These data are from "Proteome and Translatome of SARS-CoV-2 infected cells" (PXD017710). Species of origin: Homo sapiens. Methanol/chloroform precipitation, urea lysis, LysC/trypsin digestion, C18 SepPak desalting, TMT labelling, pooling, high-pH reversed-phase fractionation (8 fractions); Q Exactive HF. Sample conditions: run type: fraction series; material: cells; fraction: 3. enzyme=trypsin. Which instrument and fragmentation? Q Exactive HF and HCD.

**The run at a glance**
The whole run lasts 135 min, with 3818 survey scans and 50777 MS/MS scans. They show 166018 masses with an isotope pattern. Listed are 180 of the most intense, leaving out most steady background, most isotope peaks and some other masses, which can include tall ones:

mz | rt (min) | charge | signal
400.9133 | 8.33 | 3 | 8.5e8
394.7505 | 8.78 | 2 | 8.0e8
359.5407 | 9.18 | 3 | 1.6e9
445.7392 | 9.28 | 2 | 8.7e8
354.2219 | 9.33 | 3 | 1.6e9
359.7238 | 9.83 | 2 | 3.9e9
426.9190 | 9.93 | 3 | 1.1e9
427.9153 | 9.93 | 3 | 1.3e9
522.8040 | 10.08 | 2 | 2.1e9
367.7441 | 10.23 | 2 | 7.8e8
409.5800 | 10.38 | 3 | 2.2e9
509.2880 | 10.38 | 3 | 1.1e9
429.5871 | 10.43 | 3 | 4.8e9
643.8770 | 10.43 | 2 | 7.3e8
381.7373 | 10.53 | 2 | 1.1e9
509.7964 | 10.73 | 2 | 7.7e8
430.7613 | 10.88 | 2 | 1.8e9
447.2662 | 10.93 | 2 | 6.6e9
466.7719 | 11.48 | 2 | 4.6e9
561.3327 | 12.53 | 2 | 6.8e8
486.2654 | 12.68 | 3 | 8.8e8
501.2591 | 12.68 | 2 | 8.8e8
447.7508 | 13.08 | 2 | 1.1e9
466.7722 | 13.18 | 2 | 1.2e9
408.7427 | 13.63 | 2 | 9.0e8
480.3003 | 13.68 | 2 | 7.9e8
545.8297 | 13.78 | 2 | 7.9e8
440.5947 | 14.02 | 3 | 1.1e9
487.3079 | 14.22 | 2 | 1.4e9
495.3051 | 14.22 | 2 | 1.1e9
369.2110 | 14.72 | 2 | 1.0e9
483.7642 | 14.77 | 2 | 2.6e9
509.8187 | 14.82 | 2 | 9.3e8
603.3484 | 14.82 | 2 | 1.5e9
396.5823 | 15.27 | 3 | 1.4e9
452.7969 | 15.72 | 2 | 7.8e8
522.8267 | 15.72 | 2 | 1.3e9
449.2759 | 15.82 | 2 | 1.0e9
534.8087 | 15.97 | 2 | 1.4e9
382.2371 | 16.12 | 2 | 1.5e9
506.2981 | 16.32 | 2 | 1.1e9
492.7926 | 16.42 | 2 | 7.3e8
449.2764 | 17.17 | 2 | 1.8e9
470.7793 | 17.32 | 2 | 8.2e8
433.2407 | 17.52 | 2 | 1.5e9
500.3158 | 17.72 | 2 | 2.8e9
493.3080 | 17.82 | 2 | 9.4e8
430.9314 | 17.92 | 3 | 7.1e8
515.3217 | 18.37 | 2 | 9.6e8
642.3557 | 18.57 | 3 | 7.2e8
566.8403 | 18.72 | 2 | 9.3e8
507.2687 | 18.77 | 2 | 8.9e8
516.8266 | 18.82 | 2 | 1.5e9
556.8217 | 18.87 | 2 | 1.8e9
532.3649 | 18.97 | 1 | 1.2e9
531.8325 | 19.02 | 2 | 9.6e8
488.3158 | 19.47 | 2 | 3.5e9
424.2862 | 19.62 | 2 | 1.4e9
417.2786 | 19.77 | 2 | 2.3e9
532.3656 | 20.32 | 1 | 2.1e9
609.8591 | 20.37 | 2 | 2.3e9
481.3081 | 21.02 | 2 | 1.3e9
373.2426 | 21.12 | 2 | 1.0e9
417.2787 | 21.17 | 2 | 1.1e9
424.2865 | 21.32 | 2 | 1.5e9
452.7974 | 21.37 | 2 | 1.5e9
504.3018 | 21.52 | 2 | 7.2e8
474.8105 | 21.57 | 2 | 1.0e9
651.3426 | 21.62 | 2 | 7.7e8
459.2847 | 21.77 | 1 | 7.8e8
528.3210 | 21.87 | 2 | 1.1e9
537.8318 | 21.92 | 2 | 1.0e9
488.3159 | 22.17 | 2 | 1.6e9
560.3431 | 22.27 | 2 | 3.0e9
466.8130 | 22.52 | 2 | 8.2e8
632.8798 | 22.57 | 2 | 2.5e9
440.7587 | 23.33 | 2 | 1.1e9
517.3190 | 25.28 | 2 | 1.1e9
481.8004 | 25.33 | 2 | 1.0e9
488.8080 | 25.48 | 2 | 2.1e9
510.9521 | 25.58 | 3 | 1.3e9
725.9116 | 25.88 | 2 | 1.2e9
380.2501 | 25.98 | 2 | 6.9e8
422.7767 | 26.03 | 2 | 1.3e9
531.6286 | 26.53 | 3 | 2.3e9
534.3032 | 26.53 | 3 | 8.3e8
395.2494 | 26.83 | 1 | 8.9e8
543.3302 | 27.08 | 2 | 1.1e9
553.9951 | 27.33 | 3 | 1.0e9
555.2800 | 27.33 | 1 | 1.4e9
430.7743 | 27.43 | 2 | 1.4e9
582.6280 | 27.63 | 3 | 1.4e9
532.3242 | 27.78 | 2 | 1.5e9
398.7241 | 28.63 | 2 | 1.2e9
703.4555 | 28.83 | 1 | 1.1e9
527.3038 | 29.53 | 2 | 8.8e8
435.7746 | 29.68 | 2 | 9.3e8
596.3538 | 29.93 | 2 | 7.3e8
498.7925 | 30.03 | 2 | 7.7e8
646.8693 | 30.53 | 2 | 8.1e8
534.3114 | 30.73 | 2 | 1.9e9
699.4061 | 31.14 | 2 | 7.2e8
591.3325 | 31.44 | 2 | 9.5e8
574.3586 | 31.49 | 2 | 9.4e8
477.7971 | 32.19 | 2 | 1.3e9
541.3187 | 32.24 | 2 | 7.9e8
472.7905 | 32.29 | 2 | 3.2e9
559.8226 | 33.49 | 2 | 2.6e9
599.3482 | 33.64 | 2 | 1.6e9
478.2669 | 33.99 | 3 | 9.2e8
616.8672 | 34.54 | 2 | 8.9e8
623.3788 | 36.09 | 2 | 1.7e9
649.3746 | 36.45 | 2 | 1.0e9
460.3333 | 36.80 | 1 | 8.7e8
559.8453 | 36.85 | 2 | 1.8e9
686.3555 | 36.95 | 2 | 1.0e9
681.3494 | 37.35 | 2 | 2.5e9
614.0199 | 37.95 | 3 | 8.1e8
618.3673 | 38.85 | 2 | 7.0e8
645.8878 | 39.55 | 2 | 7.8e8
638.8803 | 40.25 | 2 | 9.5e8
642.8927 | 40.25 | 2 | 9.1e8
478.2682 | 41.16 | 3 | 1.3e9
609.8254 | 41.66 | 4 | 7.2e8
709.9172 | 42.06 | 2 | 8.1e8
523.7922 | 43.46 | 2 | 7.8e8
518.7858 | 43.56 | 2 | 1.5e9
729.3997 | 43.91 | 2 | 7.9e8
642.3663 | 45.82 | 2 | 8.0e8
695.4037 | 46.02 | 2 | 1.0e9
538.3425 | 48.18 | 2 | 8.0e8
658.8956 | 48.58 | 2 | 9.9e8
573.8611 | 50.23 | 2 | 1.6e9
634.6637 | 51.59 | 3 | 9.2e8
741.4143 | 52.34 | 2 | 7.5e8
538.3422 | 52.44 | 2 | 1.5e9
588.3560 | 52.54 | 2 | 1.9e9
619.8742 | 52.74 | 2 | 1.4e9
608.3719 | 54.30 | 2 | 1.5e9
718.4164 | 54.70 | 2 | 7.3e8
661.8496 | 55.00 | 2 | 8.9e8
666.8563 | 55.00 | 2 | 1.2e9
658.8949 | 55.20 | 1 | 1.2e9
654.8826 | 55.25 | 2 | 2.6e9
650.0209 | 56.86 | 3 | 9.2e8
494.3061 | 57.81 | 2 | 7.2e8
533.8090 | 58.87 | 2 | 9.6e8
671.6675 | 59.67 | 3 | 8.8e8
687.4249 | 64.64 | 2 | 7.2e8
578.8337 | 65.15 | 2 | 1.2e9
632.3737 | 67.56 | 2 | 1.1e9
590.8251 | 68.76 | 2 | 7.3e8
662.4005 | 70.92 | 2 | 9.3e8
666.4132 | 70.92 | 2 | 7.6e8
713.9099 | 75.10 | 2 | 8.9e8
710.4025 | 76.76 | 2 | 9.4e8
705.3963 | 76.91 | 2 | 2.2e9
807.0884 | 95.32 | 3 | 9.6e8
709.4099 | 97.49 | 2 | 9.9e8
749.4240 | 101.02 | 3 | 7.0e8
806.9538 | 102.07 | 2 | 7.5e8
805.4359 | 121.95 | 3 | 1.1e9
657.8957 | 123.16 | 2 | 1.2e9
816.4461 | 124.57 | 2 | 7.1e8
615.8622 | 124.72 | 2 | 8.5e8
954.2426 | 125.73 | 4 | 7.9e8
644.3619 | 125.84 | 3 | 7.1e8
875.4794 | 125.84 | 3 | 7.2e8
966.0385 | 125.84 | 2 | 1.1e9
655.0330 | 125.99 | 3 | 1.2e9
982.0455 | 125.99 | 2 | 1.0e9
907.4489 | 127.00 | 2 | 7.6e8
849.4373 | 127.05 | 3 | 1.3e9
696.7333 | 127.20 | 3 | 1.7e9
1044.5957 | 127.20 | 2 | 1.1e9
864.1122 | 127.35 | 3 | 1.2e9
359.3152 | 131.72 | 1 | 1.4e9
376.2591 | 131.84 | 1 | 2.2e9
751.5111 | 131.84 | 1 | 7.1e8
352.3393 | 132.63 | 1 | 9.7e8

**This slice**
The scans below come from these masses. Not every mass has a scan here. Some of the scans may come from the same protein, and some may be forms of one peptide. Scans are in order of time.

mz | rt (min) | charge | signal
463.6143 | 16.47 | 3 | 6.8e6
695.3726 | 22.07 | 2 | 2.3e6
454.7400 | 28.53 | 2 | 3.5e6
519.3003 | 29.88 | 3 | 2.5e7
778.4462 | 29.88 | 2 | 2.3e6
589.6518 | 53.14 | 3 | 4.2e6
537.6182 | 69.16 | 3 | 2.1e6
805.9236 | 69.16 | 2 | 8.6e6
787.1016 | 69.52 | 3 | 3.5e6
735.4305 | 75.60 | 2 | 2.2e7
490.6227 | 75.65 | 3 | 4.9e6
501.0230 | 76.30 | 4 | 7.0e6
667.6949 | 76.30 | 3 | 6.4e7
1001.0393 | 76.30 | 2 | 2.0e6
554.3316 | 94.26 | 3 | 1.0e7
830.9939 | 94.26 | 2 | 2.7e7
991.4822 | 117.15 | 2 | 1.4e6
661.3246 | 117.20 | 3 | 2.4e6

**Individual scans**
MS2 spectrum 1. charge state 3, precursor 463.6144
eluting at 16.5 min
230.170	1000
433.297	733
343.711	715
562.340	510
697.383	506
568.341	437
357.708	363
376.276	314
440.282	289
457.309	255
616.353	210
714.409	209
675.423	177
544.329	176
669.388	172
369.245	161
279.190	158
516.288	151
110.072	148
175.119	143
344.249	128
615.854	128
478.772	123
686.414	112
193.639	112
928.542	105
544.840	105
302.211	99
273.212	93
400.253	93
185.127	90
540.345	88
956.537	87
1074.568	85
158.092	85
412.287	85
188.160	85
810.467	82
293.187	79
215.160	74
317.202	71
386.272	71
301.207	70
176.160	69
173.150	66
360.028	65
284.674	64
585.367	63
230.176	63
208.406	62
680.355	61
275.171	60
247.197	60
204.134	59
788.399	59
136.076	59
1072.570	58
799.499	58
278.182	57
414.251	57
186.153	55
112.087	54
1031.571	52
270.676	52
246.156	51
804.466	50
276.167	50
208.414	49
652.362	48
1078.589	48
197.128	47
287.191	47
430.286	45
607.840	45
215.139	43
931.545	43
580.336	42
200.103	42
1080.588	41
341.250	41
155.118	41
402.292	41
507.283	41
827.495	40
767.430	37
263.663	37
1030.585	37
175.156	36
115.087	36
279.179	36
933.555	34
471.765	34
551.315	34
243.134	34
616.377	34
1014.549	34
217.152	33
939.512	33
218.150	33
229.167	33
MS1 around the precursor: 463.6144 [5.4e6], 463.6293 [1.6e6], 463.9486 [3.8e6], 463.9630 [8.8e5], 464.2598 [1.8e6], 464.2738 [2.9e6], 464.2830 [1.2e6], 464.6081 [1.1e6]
Identified fragments:
y1 376.276
y2 433.297
y2^2 217.152
y3 562.340
y4 675.423
y5 804.466
b1 386.272
b1^2 193.639
b2 457.309
b3 585.367
b3^2 293.187
b4 714.409
b4^2 357.708
b5 827.495
b5^2 414.251
b6 956.537
b6^2 478.772
b7^2 507.283
y3-18 544.329
b2-17 440.282
b3-17 568.341
b3-17^2 284.674
b4-17 697.383
b5-17 810.467
b6-17 939.512
a4 686.414
a5 799.499
a6 928.542
internal AQ 200.103
internal EL-28 215.139
internal EL 243.134
imm. R-17 112.087
intact tag 230.170
Candidate: [TMT6plex]-RAQELEGK[TMT6plex] - 99%
From: Apolipoprotein L2 (APOL2, Q9BQE5)

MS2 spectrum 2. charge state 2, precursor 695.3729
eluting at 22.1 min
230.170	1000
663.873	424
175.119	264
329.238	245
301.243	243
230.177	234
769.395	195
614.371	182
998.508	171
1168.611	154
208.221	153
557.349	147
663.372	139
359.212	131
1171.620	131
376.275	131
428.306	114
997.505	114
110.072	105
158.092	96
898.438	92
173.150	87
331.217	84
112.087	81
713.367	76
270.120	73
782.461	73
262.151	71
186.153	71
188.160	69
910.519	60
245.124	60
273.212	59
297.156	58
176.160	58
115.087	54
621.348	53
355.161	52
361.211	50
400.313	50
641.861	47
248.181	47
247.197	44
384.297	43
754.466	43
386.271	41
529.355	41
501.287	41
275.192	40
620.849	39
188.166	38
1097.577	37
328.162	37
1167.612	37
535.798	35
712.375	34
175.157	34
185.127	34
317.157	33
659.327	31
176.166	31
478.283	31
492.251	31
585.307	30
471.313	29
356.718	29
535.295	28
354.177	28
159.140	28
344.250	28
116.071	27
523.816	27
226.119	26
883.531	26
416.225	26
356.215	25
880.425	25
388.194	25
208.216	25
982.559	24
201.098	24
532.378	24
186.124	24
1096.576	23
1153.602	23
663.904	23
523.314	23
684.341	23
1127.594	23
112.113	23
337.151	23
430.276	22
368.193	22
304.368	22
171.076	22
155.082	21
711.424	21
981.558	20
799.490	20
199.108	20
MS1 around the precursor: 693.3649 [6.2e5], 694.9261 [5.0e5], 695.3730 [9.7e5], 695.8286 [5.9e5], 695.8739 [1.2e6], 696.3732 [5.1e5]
Identified fragments:
y1 175.119
y2 262.151
b1 329.238
b2 428.306
b3 557.349
b4 614.371
b5 711.424
b6 782.461
b7 910.519
b8 981.558
y1-17 158.092
y2-17 245.124
y4-64 416.225
y7-64 712.375
y8-64 769.395
y9-64 898.438
y10-64 997.505
a1 301.243
a2 400.313
a3 529.355
a6 754.466
prec-64^2 663.372
internal GPA 226.119
internal PAQ 297.156
internal GPAQ 354.177
internal EGPA 355.161
internal PAQA 368.193
imm. R-17 112.087
intact tag 230.170
b8 M+1 982.559
Candidate: [TMT6plex]-VVEGPAQAM[Oxidation]SR - 99%
From: Apolipoprotein L2 (APOL2, Q9BQE5)

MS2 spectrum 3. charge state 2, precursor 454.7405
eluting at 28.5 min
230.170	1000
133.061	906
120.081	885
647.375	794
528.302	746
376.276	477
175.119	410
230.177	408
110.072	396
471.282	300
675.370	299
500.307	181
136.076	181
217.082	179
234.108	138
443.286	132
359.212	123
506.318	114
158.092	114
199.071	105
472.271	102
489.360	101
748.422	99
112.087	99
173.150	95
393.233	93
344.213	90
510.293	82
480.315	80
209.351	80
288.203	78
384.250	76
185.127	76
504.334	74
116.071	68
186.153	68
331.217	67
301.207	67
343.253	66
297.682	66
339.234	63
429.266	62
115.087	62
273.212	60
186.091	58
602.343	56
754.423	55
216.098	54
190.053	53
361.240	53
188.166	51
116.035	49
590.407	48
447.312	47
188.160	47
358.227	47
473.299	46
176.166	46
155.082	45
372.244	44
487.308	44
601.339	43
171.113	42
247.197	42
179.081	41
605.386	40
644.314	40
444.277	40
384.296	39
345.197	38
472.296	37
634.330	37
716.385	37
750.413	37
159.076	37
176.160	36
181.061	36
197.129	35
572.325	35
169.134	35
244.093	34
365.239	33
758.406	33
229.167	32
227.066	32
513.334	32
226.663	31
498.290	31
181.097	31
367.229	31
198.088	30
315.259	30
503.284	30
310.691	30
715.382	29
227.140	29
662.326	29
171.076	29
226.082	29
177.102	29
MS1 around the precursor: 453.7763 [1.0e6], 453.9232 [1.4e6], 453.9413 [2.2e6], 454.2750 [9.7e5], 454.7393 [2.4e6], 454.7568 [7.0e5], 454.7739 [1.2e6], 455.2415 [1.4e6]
Identified fragments: none made
Candidate: none found

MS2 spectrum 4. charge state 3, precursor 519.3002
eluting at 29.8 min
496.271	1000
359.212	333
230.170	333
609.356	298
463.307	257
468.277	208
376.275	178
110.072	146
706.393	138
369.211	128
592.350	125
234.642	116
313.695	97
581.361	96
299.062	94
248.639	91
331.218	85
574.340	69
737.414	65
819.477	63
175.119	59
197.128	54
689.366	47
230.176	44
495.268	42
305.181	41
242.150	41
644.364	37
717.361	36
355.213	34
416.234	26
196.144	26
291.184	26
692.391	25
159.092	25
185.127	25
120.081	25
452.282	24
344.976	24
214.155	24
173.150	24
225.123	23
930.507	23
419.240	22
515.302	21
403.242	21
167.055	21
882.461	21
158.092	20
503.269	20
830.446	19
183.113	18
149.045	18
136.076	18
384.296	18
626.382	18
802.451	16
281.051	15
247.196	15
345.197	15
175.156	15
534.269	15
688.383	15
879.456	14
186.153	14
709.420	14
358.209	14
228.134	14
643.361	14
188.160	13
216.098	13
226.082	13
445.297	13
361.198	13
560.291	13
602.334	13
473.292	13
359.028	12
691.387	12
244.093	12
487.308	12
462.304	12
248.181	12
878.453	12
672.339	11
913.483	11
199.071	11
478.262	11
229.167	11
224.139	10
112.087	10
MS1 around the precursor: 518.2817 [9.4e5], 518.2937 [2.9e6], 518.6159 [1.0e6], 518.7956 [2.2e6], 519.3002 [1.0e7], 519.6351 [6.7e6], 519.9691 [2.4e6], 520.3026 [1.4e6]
Identified fragments:
y1 376.275
y2 463.307
y3 592.350
y4 706.393
y5 819.477
b1 359.212
b2 496.271
b2^2 248.639
b3 609.356
b3^2 305.181
b4 737.414
b4^2 369.211
y2-18 445.297
y3-18 574.340
y4-18 688.383
y4-17 689.366
y5-17 802.451
y6-17 930.507
b2-18 478.262
a1 331.218
a2 468.277
a3 581.361
a4 709.420
internal IQ-28 214.155
internal NE-28 216.098
internal NE-18 226.082
internal LN 228.134
internal IQ 242.150
internal NE 244.093
imm. H 110.072
intact tag 230.170
Candidate: [TMT6plex]-EHIQLNESK[TMT6plex] - 99%
From: Glycogen debranching enzyme (AGL, P35573)

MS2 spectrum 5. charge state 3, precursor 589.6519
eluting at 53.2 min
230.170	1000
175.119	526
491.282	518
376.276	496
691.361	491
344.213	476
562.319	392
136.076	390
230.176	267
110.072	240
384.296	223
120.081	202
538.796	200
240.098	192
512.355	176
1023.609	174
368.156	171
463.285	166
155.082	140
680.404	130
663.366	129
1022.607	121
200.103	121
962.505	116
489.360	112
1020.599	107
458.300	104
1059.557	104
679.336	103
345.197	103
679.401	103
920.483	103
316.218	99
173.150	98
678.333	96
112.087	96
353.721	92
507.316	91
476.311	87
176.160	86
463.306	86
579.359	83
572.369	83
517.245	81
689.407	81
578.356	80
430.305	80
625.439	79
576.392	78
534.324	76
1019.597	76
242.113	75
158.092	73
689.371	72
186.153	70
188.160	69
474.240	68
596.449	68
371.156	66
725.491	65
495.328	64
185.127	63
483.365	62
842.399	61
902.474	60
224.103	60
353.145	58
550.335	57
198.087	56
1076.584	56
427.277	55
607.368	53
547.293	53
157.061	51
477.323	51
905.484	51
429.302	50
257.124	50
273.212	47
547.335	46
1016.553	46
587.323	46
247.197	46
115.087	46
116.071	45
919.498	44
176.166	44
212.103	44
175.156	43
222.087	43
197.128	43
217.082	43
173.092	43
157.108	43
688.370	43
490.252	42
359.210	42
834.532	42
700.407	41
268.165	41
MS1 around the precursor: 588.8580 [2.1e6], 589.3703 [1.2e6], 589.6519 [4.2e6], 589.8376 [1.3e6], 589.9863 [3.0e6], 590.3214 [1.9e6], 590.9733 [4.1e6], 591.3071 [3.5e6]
Identified fragments:
y1 175.119
y4 607.368
y5^2 353.721
y9 1076.584
y9^2 538.796
b1 344.213
b2 491.282
b3 562.319
b4 691.361
y1-18 157.108
y1-17 158.092
y3-17 427.277
y5-17 689.407
y7-17 905.484
y8-17 962.505
y9-17 1059.557
a1 316.218
a2 463.285
a3 534.324
a4 663.366
internal PGS-18 224.103
internal PGS 242.113
internal EPGS 371.156
imm. R-17 112.087
imm. F 120.081
imm. Y 136.076
intact tag 230.170
Candidate: [TMT6plex]-NFAEPGSEVYLRR - 99%
From: Glycogen debranching enzyme (AGL, P35573)

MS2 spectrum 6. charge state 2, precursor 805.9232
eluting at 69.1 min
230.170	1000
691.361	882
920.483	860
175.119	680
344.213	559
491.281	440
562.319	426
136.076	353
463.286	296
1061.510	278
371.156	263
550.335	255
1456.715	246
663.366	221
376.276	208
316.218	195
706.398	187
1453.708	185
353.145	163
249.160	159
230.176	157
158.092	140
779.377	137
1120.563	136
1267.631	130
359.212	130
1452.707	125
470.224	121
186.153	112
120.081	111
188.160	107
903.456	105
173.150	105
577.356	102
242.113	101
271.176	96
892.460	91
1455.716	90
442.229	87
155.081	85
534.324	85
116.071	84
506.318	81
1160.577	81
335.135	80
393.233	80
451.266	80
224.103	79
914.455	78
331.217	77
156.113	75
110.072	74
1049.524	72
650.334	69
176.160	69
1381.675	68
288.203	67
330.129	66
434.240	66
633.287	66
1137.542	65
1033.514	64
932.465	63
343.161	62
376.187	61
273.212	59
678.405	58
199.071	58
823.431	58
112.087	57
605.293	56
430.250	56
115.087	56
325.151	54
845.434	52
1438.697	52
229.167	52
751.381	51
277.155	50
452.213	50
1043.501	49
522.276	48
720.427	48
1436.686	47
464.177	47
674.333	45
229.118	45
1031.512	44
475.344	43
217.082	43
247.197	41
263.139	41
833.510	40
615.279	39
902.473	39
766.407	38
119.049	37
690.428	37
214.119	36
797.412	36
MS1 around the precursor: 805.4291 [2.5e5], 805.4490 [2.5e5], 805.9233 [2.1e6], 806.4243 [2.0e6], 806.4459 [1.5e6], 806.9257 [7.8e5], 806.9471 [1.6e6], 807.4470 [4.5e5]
Relative to scan 5, this peptide measures about 156.10 Da lighter. Recurring here: scan 5's b1, b2, b3, b4 and y1. Moved by the same mass: scan 5's y4 to 451.266 (y3 here), y9 to 920.483 (y8 here).
Identified fragments:
y1 175.119
y2 288.203
y3 451.266
y4 550.335
y6 766.407
y7 823.431
y8 920.483
y9 1049.524
y10 1120.563
y11 1267.631
b1 344.213
b2 491.281
b3 562.319
b4 691.361
b6 845.434
b7 932.465
b8 1061.510
b9 1160.577
y1-17 158.092
y2-17 271.176
y3-17 434.240
y8-18 902.473
y8-17 903.456
y9-18 1031.512
b4-17 674.333
b7-18 914.455
b8-18 1043.501
a1 316.218
a2 463.286
a3 534.324
a4 663.366
a8 1033.514
prec-17^2 797.412
internal PG 155.081
internal SE-18 199.071
internal SE 217.082
internal PGS-18 224.103
internal EV 229.118
internal PGS 242.113
internal YL-28 249.160
internal VY 263.139
internal YL 277.155
internal EPGS 371.156
internal PGSEV 470.224
internal PGSEVY 633.287
imm. R-17 112.087
imm. F 120.081
imm. Y 136.076
intact tag 230.170
Candidate: [TMT6plex]-NFAEPGSEVYLR - 99%
From: Glycogen debranching enzyme (AGL, P35573)

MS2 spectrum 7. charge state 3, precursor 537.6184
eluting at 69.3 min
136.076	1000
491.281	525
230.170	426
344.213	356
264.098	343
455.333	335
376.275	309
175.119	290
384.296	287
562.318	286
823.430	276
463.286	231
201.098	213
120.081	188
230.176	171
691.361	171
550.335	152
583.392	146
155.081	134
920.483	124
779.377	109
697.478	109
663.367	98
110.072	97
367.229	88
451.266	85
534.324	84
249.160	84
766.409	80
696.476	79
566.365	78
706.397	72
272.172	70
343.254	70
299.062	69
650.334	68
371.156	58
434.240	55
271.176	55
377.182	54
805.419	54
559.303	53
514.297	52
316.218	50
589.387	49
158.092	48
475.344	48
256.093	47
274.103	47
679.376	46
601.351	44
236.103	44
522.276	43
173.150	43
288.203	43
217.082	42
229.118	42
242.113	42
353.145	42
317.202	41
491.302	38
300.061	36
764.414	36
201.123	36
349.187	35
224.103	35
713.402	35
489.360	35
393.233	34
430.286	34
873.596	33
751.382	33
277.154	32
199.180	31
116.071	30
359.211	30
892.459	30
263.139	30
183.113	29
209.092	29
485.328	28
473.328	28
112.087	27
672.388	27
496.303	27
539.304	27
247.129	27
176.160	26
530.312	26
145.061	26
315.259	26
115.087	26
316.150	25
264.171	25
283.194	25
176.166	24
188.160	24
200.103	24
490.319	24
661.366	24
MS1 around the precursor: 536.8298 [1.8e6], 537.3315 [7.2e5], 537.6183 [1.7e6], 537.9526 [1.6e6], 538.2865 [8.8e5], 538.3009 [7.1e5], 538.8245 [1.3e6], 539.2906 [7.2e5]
Same neutral mass as scan 6, in a different charge state and at about the same time. Shared peaks include that scan's b4, y1, y2, y3, y4, y6, y7 and y8.
Identified fragments:
y1 175.119
y2 288.203
y3 451.266
y4 550.335
y5 679.376
y6 766.409
y7 823.430
y8 920.483
b1 344.213
b2 491.281
b3 562.318
b4 691.361
y1-17 158.092
y2-17 271.176
y3-17 434.240
y5-18 661.366
y7-18 805.419
a1 316.218
a2 463.286
a3 534.324
a4 663.367
internal GS 145.061
internal PG 155.081
internal EV-28 201.123
internal SE 217.082
internal PGS-18 224.103
internal EV 229.118
internal PGS 242.113
internal YL-28 249.160
internal GSE-18 256.093
internal VY 263.139
internal GSE 274.103
internal YL 277.154
internal SEV 316.150
internal EPGS 371.156
imm. R-17 112.087
imm. F 120.081
imm. Y 136.076
intact tag 230.170
Candidate: [TMT6plex]-NFAEPGSEVYLR - 99%
From: Glycogen debranching enzyme (AGL, P35573)

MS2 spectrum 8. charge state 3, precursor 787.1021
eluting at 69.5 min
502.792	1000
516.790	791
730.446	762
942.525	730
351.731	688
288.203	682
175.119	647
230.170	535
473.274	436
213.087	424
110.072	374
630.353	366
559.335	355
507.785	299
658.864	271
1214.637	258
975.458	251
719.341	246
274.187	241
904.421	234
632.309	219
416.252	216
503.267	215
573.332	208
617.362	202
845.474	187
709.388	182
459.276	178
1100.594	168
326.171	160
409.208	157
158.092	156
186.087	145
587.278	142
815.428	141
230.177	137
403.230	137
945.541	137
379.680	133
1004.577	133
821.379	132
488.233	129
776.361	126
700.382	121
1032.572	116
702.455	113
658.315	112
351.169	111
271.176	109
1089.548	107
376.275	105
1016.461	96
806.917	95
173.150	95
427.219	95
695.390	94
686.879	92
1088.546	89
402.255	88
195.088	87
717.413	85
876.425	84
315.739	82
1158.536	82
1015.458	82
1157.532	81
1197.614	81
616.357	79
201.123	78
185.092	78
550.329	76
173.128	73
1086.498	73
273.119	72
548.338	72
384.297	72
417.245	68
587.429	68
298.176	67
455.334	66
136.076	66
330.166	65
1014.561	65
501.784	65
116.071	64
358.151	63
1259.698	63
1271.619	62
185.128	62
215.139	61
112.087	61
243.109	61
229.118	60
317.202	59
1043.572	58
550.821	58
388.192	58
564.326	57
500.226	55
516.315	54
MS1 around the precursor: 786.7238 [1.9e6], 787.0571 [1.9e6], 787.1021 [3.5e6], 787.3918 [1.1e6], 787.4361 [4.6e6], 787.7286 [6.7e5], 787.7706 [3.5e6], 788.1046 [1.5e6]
Identified fragments:
y1 175.119
y2 288.203
y3 417.245
y4 516.315
y5 617.362
y6 730.446
y7 845.474
y8 942.525
y9 1043.572
y10 1100.594
y11 1214.637
b1 587.429
b2 702.455
b2^2 351.731
b3^2 416.252
b4 945.541
b4^2 473.274
b5 1032.572
b5^2 516.790
b6^2 573.332
b7 1259.698
b7^2 630.353
b8^2 658.864
b9^2 709.388
b11^2 815.428
y1-17 158.092
y2-17 271.176
y11-17 1197.614
b5-18 1014.561
b5-18^2 507.785
b6-18^2 564.326
b9-18^2 700.382
b11-17^2 806.917
a5 1004.577
internal SI-28 173.128
internal PD-28 185.092
internal SI 201.123
internal PD 213.087
internal IT 215.139
internal DI 229.118
internal NGT 273.119
internal PDI 326.171
internal DIT 330.166
internal TPDI 427.219
imm. R-17 112.087
intact tag 230.170
Candidate: [TMT6plex]-K[TMT6plex]DENSINGTPDITVEIR - 99%
From: Glycogen debranching enzyme (AGL, P35573)

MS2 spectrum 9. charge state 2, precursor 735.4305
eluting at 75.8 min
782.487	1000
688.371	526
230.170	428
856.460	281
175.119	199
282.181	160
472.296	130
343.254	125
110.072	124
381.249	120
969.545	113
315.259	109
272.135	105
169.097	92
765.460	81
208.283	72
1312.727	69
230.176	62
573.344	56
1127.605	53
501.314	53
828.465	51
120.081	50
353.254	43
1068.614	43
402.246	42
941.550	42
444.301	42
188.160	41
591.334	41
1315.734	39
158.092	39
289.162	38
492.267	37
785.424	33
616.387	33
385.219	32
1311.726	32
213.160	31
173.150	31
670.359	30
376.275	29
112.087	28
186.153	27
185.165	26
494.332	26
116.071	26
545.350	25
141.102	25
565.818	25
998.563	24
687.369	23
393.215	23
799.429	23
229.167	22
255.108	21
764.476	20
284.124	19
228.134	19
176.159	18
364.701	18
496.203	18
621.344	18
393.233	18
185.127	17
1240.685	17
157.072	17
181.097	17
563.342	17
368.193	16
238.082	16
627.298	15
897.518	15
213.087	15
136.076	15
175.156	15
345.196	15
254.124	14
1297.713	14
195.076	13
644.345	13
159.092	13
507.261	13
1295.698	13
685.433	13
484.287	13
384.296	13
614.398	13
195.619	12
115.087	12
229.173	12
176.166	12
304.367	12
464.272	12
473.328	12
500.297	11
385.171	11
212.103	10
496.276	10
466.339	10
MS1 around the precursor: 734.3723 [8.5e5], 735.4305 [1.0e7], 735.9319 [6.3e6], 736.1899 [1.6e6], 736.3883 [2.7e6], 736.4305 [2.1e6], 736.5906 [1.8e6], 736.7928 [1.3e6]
Identified fragments:
y1 175.119
y2 289.162
y3 402.246
y4 501.314
y5 614.398
y6 685.433
y7 782.487
y8 897.518
y9 998.563
y10 1127.605
b1 343.254
b2 472.296
b3 573.344
b4 688.371
b5 785.424
b6 856.460
b7 969.545
b8 1068.614
y1-17 158.092
y2-17 272.135
y3-17 385.219
y4-17 484.287
y7-17 765.460
b4-18 670.359
a1 315.259
a2 444.301
a3 545.350
a6 828.465
a7 941.550
internal PA-28 141.102
internal PA 169.097
internal AI 185.127
internal IV-28 185.165
internal DP 213.087
internal IV 213.160
internal IN 228.134
internal PAI 282.181
internal DPA 284.124
internal PAIV 381.249
internal TDPA 385.171
internal PAIVI 494.332
imm. R-17 112.087
intact tag 230.170
Candidate: [TMT6plex]-LETDPAIVINR - 99%
From: Phosphopantothenate--cysteine ligase (PPCS, Q9HAB8)

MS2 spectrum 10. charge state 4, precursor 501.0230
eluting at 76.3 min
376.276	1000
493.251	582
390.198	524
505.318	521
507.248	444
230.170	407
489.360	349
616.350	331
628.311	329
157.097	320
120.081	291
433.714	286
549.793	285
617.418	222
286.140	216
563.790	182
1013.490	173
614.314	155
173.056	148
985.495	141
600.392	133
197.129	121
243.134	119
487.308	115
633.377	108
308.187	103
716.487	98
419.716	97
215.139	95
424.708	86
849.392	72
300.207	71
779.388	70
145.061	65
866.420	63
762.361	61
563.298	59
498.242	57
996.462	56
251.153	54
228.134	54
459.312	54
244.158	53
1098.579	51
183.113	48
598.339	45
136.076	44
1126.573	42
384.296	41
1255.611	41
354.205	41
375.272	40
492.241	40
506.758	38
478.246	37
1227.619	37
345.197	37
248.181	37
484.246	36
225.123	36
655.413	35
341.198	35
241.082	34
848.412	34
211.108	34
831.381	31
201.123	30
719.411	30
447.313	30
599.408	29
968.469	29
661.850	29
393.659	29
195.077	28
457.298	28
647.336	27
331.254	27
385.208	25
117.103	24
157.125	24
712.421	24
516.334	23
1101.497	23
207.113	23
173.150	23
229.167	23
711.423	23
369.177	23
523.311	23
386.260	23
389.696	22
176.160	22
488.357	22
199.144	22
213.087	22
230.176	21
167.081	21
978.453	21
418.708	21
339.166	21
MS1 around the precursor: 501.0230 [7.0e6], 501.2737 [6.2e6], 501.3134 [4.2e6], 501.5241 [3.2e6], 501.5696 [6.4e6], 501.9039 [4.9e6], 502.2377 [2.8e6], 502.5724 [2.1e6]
Identified fragments:
y1 376.276
y2 505.318
y3 633.377
b1 345.197
b2^2 251.153
b4 779.388
b4^2 390.198
b5 866.420
b5^2 433.714
b6 1013.490
b6^2 507.248
b7 1126.573
b7^2 563.790
b8 1255.611
b8^2 628.311
y2-18 487.308
y2-18^2 244.158
y3-17 616.350
y3-18^2 308.187
b3-17 647.336
b4-17 762.361
b5-18 848.412
b5-17 849.392
b5-18^2 424.708
b6-17 996.462
b6-18^2 498.242
a6 985.495
a7 1098.579
a8 1227.619
internal IE-28 215.139
internal IE-18 225.123
internal IE 243.134
imm. F 120.081
imm. Y 136.076
intact tag 230.170
Candidate: [TMT6plex]-DRYDSFIELQEK[TMT6plex] - 99%
From: Phenylalanine--tRNA ligase beta subunit (FARSB, Q9NSD9)

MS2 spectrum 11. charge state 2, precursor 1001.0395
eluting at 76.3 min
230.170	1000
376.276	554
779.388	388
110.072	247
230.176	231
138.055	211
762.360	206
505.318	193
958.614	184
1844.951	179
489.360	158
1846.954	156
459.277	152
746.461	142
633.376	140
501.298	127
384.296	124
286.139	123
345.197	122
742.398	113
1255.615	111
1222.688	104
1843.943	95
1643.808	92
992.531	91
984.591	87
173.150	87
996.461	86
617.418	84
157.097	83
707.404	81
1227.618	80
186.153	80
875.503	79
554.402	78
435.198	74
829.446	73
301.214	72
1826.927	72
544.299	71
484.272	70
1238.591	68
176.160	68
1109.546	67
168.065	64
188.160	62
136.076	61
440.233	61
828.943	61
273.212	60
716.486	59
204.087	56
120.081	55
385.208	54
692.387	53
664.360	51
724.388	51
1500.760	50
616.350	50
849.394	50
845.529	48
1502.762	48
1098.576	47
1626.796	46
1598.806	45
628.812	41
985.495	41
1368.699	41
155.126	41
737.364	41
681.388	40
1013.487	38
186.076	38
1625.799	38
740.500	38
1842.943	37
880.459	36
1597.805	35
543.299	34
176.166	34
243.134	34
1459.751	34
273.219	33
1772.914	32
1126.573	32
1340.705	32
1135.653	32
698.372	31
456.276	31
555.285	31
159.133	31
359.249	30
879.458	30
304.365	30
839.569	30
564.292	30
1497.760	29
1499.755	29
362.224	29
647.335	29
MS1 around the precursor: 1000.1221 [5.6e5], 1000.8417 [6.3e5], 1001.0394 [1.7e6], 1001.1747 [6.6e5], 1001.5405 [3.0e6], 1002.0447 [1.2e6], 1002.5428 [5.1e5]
Same neutral mass as scan 10, at another charge and at about the same time. Shared peaks include that scan's b1, b4, b6, b7, b8, y1, y2 and y3.
Identified fragments:
y1 376.276
y2 505.318
y3 633.376
y4 746.461
y5 875.503
y7 1135.653
y8 1222.688
y11^2 828.943
b1 345.197
b2 501.298
b3 664.360
b4 779.388
b6 1013.487
b7 1126.573
b8 1255.615
b9 1368.699
b11 1625.799
y1-17 359.249
y3-17 616.350
b2-17 484.272
b3-17 647.335
b4-17 762.360
b5-17 849.394
b6-17 996.461
b7-17 1109.546
b8-17 1238.591
a6 985.495
a7 1098.576
a8 1227.618
a9 1340.705
a11 1597.805
prec-17^2 992.531
internal RYD 435.198
imm. F 120.081
imm. Y 136.076
intact tag 230.170
y11^2 M+1 829.446
a11 M+1 1598.806
b11 M+1 1626.796
Candidate: [TMT6plex]-DRYDSFIELQEK[TMT6plex] - 99%
From: Phenylalanine--tRNA ligase beta subunit (FARSB, Q9NSD9)

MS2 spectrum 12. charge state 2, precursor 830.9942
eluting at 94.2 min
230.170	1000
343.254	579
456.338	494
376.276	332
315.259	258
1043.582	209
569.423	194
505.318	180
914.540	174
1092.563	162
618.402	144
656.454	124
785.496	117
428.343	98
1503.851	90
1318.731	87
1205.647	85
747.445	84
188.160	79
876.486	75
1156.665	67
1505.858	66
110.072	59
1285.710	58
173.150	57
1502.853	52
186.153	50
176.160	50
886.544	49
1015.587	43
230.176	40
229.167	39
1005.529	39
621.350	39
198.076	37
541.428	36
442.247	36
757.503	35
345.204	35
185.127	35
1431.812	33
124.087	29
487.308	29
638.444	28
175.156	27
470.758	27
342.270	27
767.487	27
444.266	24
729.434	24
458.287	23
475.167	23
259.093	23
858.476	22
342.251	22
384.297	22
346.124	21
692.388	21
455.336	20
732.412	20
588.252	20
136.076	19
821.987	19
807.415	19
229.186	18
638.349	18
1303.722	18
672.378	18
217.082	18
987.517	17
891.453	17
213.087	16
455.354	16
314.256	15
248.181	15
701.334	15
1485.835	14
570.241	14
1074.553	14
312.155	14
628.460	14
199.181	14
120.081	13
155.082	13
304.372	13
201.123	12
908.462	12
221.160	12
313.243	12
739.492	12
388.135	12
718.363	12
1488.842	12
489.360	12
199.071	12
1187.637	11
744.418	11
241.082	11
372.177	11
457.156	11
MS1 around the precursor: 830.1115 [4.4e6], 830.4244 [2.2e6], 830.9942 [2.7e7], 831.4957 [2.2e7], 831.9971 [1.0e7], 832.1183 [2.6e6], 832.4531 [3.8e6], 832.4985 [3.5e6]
Identified fragments:
y1 376.276
y2 505.318
y3 618.402
y4 747.445
y5 876.486
y6 1005.529
y7 1092.563
y8 1205.647
y9 1318.731
b1 343.254
b2 456.338
b3 569.423
b4 656.454
b5 785.496
b6 914.540
b7 1043.582
b8 1156.665
b9 1285.710
y2-18 487.308
y4-18 729.434
y5-18 858.476
y6-18 987.517
y7-18 1074.553
y8-18 1187.637
b4-18 638.444
b5-18 767.487
a1 315.259
a2 428.343
a3 541.428
a4 628.460
a5 757.503
a6 886.544
a7 1015.587
prec-18^2 821.987
internal SE-18 199.071
internal LS 201.123
internal SE 217.082
internal EE-18 241.082
internal EE 259.093
internal SEE 346.124
internal EEI 372.177
internal EEE 388.135
internal SEEE 475.167
intact tag 230.170
Candidate: [TMT6plex]-LLLSEEEIEK[TMT6plex] - 99%
From: Phosphopantothenate--cysteine ligase (PPCS, Q9HAB8)

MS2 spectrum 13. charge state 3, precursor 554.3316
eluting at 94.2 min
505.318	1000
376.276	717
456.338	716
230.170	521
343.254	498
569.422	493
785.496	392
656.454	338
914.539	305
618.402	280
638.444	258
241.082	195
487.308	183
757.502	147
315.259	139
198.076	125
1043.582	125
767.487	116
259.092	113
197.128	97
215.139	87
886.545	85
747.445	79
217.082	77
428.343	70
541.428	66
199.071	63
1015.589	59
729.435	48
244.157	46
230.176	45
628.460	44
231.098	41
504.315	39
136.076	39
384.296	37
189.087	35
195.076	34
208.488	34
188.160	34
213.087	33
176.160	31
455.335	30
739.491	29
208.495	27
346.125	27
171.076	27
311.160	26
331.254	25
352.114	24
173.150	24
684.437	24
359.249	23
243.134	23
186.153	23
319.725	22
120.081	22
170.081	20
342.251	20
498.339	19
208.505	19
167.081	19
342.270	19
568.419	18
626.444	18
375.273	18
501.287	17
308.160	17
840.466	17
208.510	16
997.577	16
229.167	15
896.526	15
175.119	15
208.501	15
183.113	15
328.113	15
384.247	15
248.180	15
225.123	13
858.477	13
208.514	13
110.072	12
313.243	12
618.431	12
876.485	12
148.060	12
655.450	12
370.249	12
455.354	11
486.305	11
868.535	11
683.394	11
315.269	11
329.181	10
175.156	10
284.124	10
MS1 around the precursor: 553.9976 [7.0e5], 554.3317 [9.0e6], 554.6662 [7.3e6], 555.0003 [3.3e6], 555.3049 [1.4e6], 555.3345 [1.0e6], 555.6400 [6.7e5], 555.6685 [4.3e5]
The same neutral mass as scan 12, in a different charge state and at about the same time. Shared peaks include scan 12's b5, b6, b7, y1, y2, y3, y4 and y5.
Identified fragments:
y1 376.276
y2 505.318
y3 618.402
y4 747.445
y5 876.485
b1 343.254
b2 456.338
b3 569.422
b4 656.454
b5 785.496
b6 914.539
b7 1043.582
y1-17 359.249
y2-18 487.308
y2-18^2 244.157
y4-18 729.435
y5-18 858.477
b4-18 638.444
b5-18 767.487
b6-18 896.526
a1 315.259
a2 428.343
a3 541.428
a4 628.460
a5 757.502
a6 886.545
a7 1015.589
internal SE-28 189.087
internal SE-18 199.071
internal EI-28 215.139
internal SE 217.082
internal EI-18 225.123
internal EE-28 231.098
internal EE-18 241.082
internal EI 243.134
internal EE 259.092
internal SEE-18 328.113
internal SEE 346.125
intact tag 230.170
Candidate: [TMT6plex]-LLLSEEEIEK[TMT6plex] - 99%
From: Phosphopantothenate--cysteine ligase (PPCS, Q9HAB8)

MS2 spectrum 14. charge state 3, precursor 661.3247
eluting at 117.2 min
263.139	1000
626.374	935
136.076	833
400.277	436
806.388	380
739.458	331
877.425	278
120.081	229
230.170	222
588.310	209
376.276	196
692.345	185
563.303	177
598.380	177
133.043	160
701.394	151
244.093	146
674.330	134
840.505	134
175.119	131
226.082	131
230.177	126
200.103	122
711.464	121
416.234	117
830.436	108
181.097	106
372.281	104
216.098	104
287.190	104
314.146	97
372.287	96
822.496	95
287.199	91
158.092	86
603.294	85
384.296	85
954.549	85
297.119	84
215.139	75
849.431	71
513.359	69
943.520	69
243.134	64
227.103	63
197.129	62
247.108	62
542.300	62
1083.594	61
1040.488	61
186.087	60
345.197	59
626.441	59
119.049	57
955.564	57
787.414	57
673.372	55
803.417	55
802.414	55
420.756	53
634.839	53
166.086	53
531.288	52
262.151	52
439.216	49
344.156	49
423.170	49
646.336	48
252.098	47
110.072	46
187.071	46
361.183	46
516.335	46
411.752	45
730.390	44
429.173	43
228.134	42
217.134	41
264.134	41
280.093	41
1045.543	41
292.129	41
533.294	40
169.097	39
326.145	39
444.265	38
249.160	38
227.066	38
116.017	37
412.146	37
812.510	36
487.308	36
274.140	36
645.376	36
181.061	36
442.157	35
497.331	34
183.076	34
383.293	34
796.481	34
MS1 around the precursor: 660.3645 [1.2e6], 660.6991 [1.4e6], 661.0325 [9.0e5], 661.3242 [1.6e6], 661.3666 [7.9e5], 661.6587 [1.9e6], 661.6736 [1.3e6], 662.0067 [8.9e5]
Identified fragments:
y1 166.086
y2 263.139
y3 423.170
b1 287.190
b2 400.277
b3 497.331
b4 626.374
b5 739.458
b6 840.505
b7 954.549
b8 1083.594
b6-18 822.496
a2 372.281
a4 598.380
a5 711.464
a6 812.510
internal NAQ 314.146
internal NENA 429.173
imm. F 120.081
imm. C(cam) 133.043
imm. Y 136.076
intact tag 230.170
Candidate: [TMT6plex]-GLPELTNENAQYC[Carbamidomethyl]PF - 99%
From: Glycogen debranching enzyme (AGL, P35573)

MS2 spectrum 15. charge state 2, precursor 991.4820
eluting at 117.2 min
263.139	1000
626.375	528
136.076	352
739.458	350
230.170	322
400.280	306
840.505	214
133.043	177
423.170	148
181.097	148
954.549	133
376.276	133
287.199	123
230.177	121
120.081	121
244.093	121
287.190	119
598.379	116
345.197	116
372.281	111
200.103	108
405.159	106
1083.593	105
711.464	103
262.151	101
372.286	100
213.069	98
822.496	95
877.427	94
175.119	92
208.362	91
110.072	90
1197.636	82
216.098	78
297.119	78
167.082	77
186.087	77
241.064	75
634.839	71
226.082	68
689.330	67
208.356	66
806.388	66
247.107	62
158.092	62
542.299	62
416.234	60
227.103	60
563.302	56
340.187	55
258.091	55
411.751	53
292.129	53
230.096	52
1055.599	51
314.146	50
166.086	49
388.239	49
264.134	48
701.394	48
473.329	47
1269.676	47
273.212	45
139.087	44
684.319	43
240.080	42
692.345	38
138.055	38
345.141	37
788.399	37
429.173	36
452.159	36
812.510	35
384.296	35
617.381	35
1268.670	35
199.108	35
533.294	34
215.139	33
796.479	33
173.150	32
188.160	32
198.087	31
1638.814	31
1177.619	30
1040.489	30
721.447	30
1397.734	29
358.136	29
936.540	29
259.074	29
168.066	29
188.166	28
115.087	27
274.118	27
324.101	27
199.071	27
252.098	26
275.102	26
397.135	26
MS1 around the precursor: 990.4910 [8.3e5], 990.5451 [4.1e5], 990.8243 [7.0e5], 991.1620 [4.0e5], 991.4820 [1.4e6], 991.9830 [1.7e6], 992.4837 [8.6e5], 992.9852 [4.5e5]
The same neutral mass as scan 14, at another charge and at about the same time. The peaks in common include scan 14's b4, b5, b6, b7, b8, y1, y2 and y3.
Identified fragments:
y1 166.086
y2 263.139
y3 423.170
b1 287.190
b2 400.280
b4 626.375
b5 739.458
b6 840.505
b7 954.549
b8 1083.593
b9 1197.636
b10 1268.670
y3-18 405.159
b5-18 721.447
b6-18 822.496
b7-18 936.540
a2 372.281
a4 598.379
a5 711.464
a6 812.510
a8 1055.599
internal NA-28 158.092
internal NA 186.087
internal TN-18 198.087
internal PE-28 199.108
internal AQ 200.103
internal LT 215.139
internal TN 216.098
internal NE-18 226.082
internal PE 227.103
internal C[Carbamidomethyl]P-28 230.096
internal NE 244.093
internal C[Carbamidomethyl]P 258.091
internal QY-28 264.134
internal QY 292.129
internal NAQ 314.146
internal YC[Carbamidomethyl] 324.101
internal LPE 340.187
internal TNE 345.141
internal NEN 358.136
internal NENA 429.173
internal QYC[Carbamidomethyl] 452.159
internal PELTNE 684.319
imm. F 120.081
imm. C(cam) 133.043
imm. Y 136.076
intact tag 230.170
b10 M+1 1269.676
Candidate: [TMT6plex]-GLPELTNENAQYC[Carbamidomethyl]PF - 99%
From: Glycogen debranching enzyme (AGL, P35573)

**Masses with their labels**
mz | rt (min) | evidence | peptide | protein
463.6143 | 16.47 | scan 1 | [TMT6plex]-RAQELEGK[TMT6plex] | APOL2
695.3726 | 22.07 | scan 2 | [TMT6plex]-VVEGPAQAM[Oxidation]SR | APOL2
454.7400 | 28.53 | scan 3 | unknown | -
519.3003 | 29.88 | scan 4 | [TMT6plex]-EHIQLNESK[TMT6plex] | AGL
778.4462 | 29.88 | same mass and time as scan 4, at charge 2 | [TMT6plex]-EHIQLNESK[TMT6plex] | AGL
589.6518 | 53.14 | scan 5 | [TMT6plex]-NFAEPGSEVYLRR | AGL
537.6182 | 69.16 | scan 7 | [TMT6plex]-NFAEPGSEVYLR | AGL
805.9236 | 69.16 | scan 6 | [TMT6plex]-NFAEPGSEVYLR | AGL
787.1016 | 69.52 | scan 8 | [TMT6plex]-K[TMT6plex]DENSINGTPDITVEIR | AGL
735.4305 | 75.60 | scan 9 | [TMT6plex]-LETDPAIVINR | PPCS
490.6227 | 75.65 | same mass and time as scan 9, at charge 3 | [TMT6plex]-LETDPAIVINR | PPCS
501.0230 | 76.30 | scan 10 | [TMT6plex]-DRYDSFIELQEK[TMT6plex] | FARSB
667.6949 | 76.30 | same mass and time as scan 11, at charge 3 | [TMT6plex]-DRYDSFIELQEK[TMT6plex] | FARSB
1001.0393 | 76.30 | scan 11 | [TMT6plex]-DRYDSFIELQEK[TMT6plex] | FARSB
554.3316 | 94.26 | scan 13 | [TMT6plex]-LLLSEEEIEK[TMT6plex] | PPCS
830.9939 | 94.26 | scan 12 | [TMT6plex]-LLLSEEEIEK[TMT6plex] | PPCS
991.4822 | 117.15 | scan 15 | [TMT6plex]-GLPELTNENAQYC[Carbamidomethyl]PF | AGL
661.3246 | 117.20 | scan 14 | [TMT6plex]-GLPELTNENAQYC[Carbamidomethyl]PF | AGL

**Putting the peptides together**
- Scans 1 and 2: 2 peptides of Apolipoprotein L2 (APOL2, Q9BQE5). These scans cover residues 260-270 and 313-320 of its 337 residues.
- Scans 4, 5, 6, 7, 8, 14 and 15: 5 peptides of Glycogen debranching enzyme (AGL, P35573). These scans cover residues 470-482, 791-816 and 1499-1513 of its 1532 residues.
- Scans 9, 12 and 13: 2 peptides of Phosphopantothenate--cysteine ligase (PPCS, Q9HAB8). These scans cover residues 232-242 and 278-287 of its 311 residues.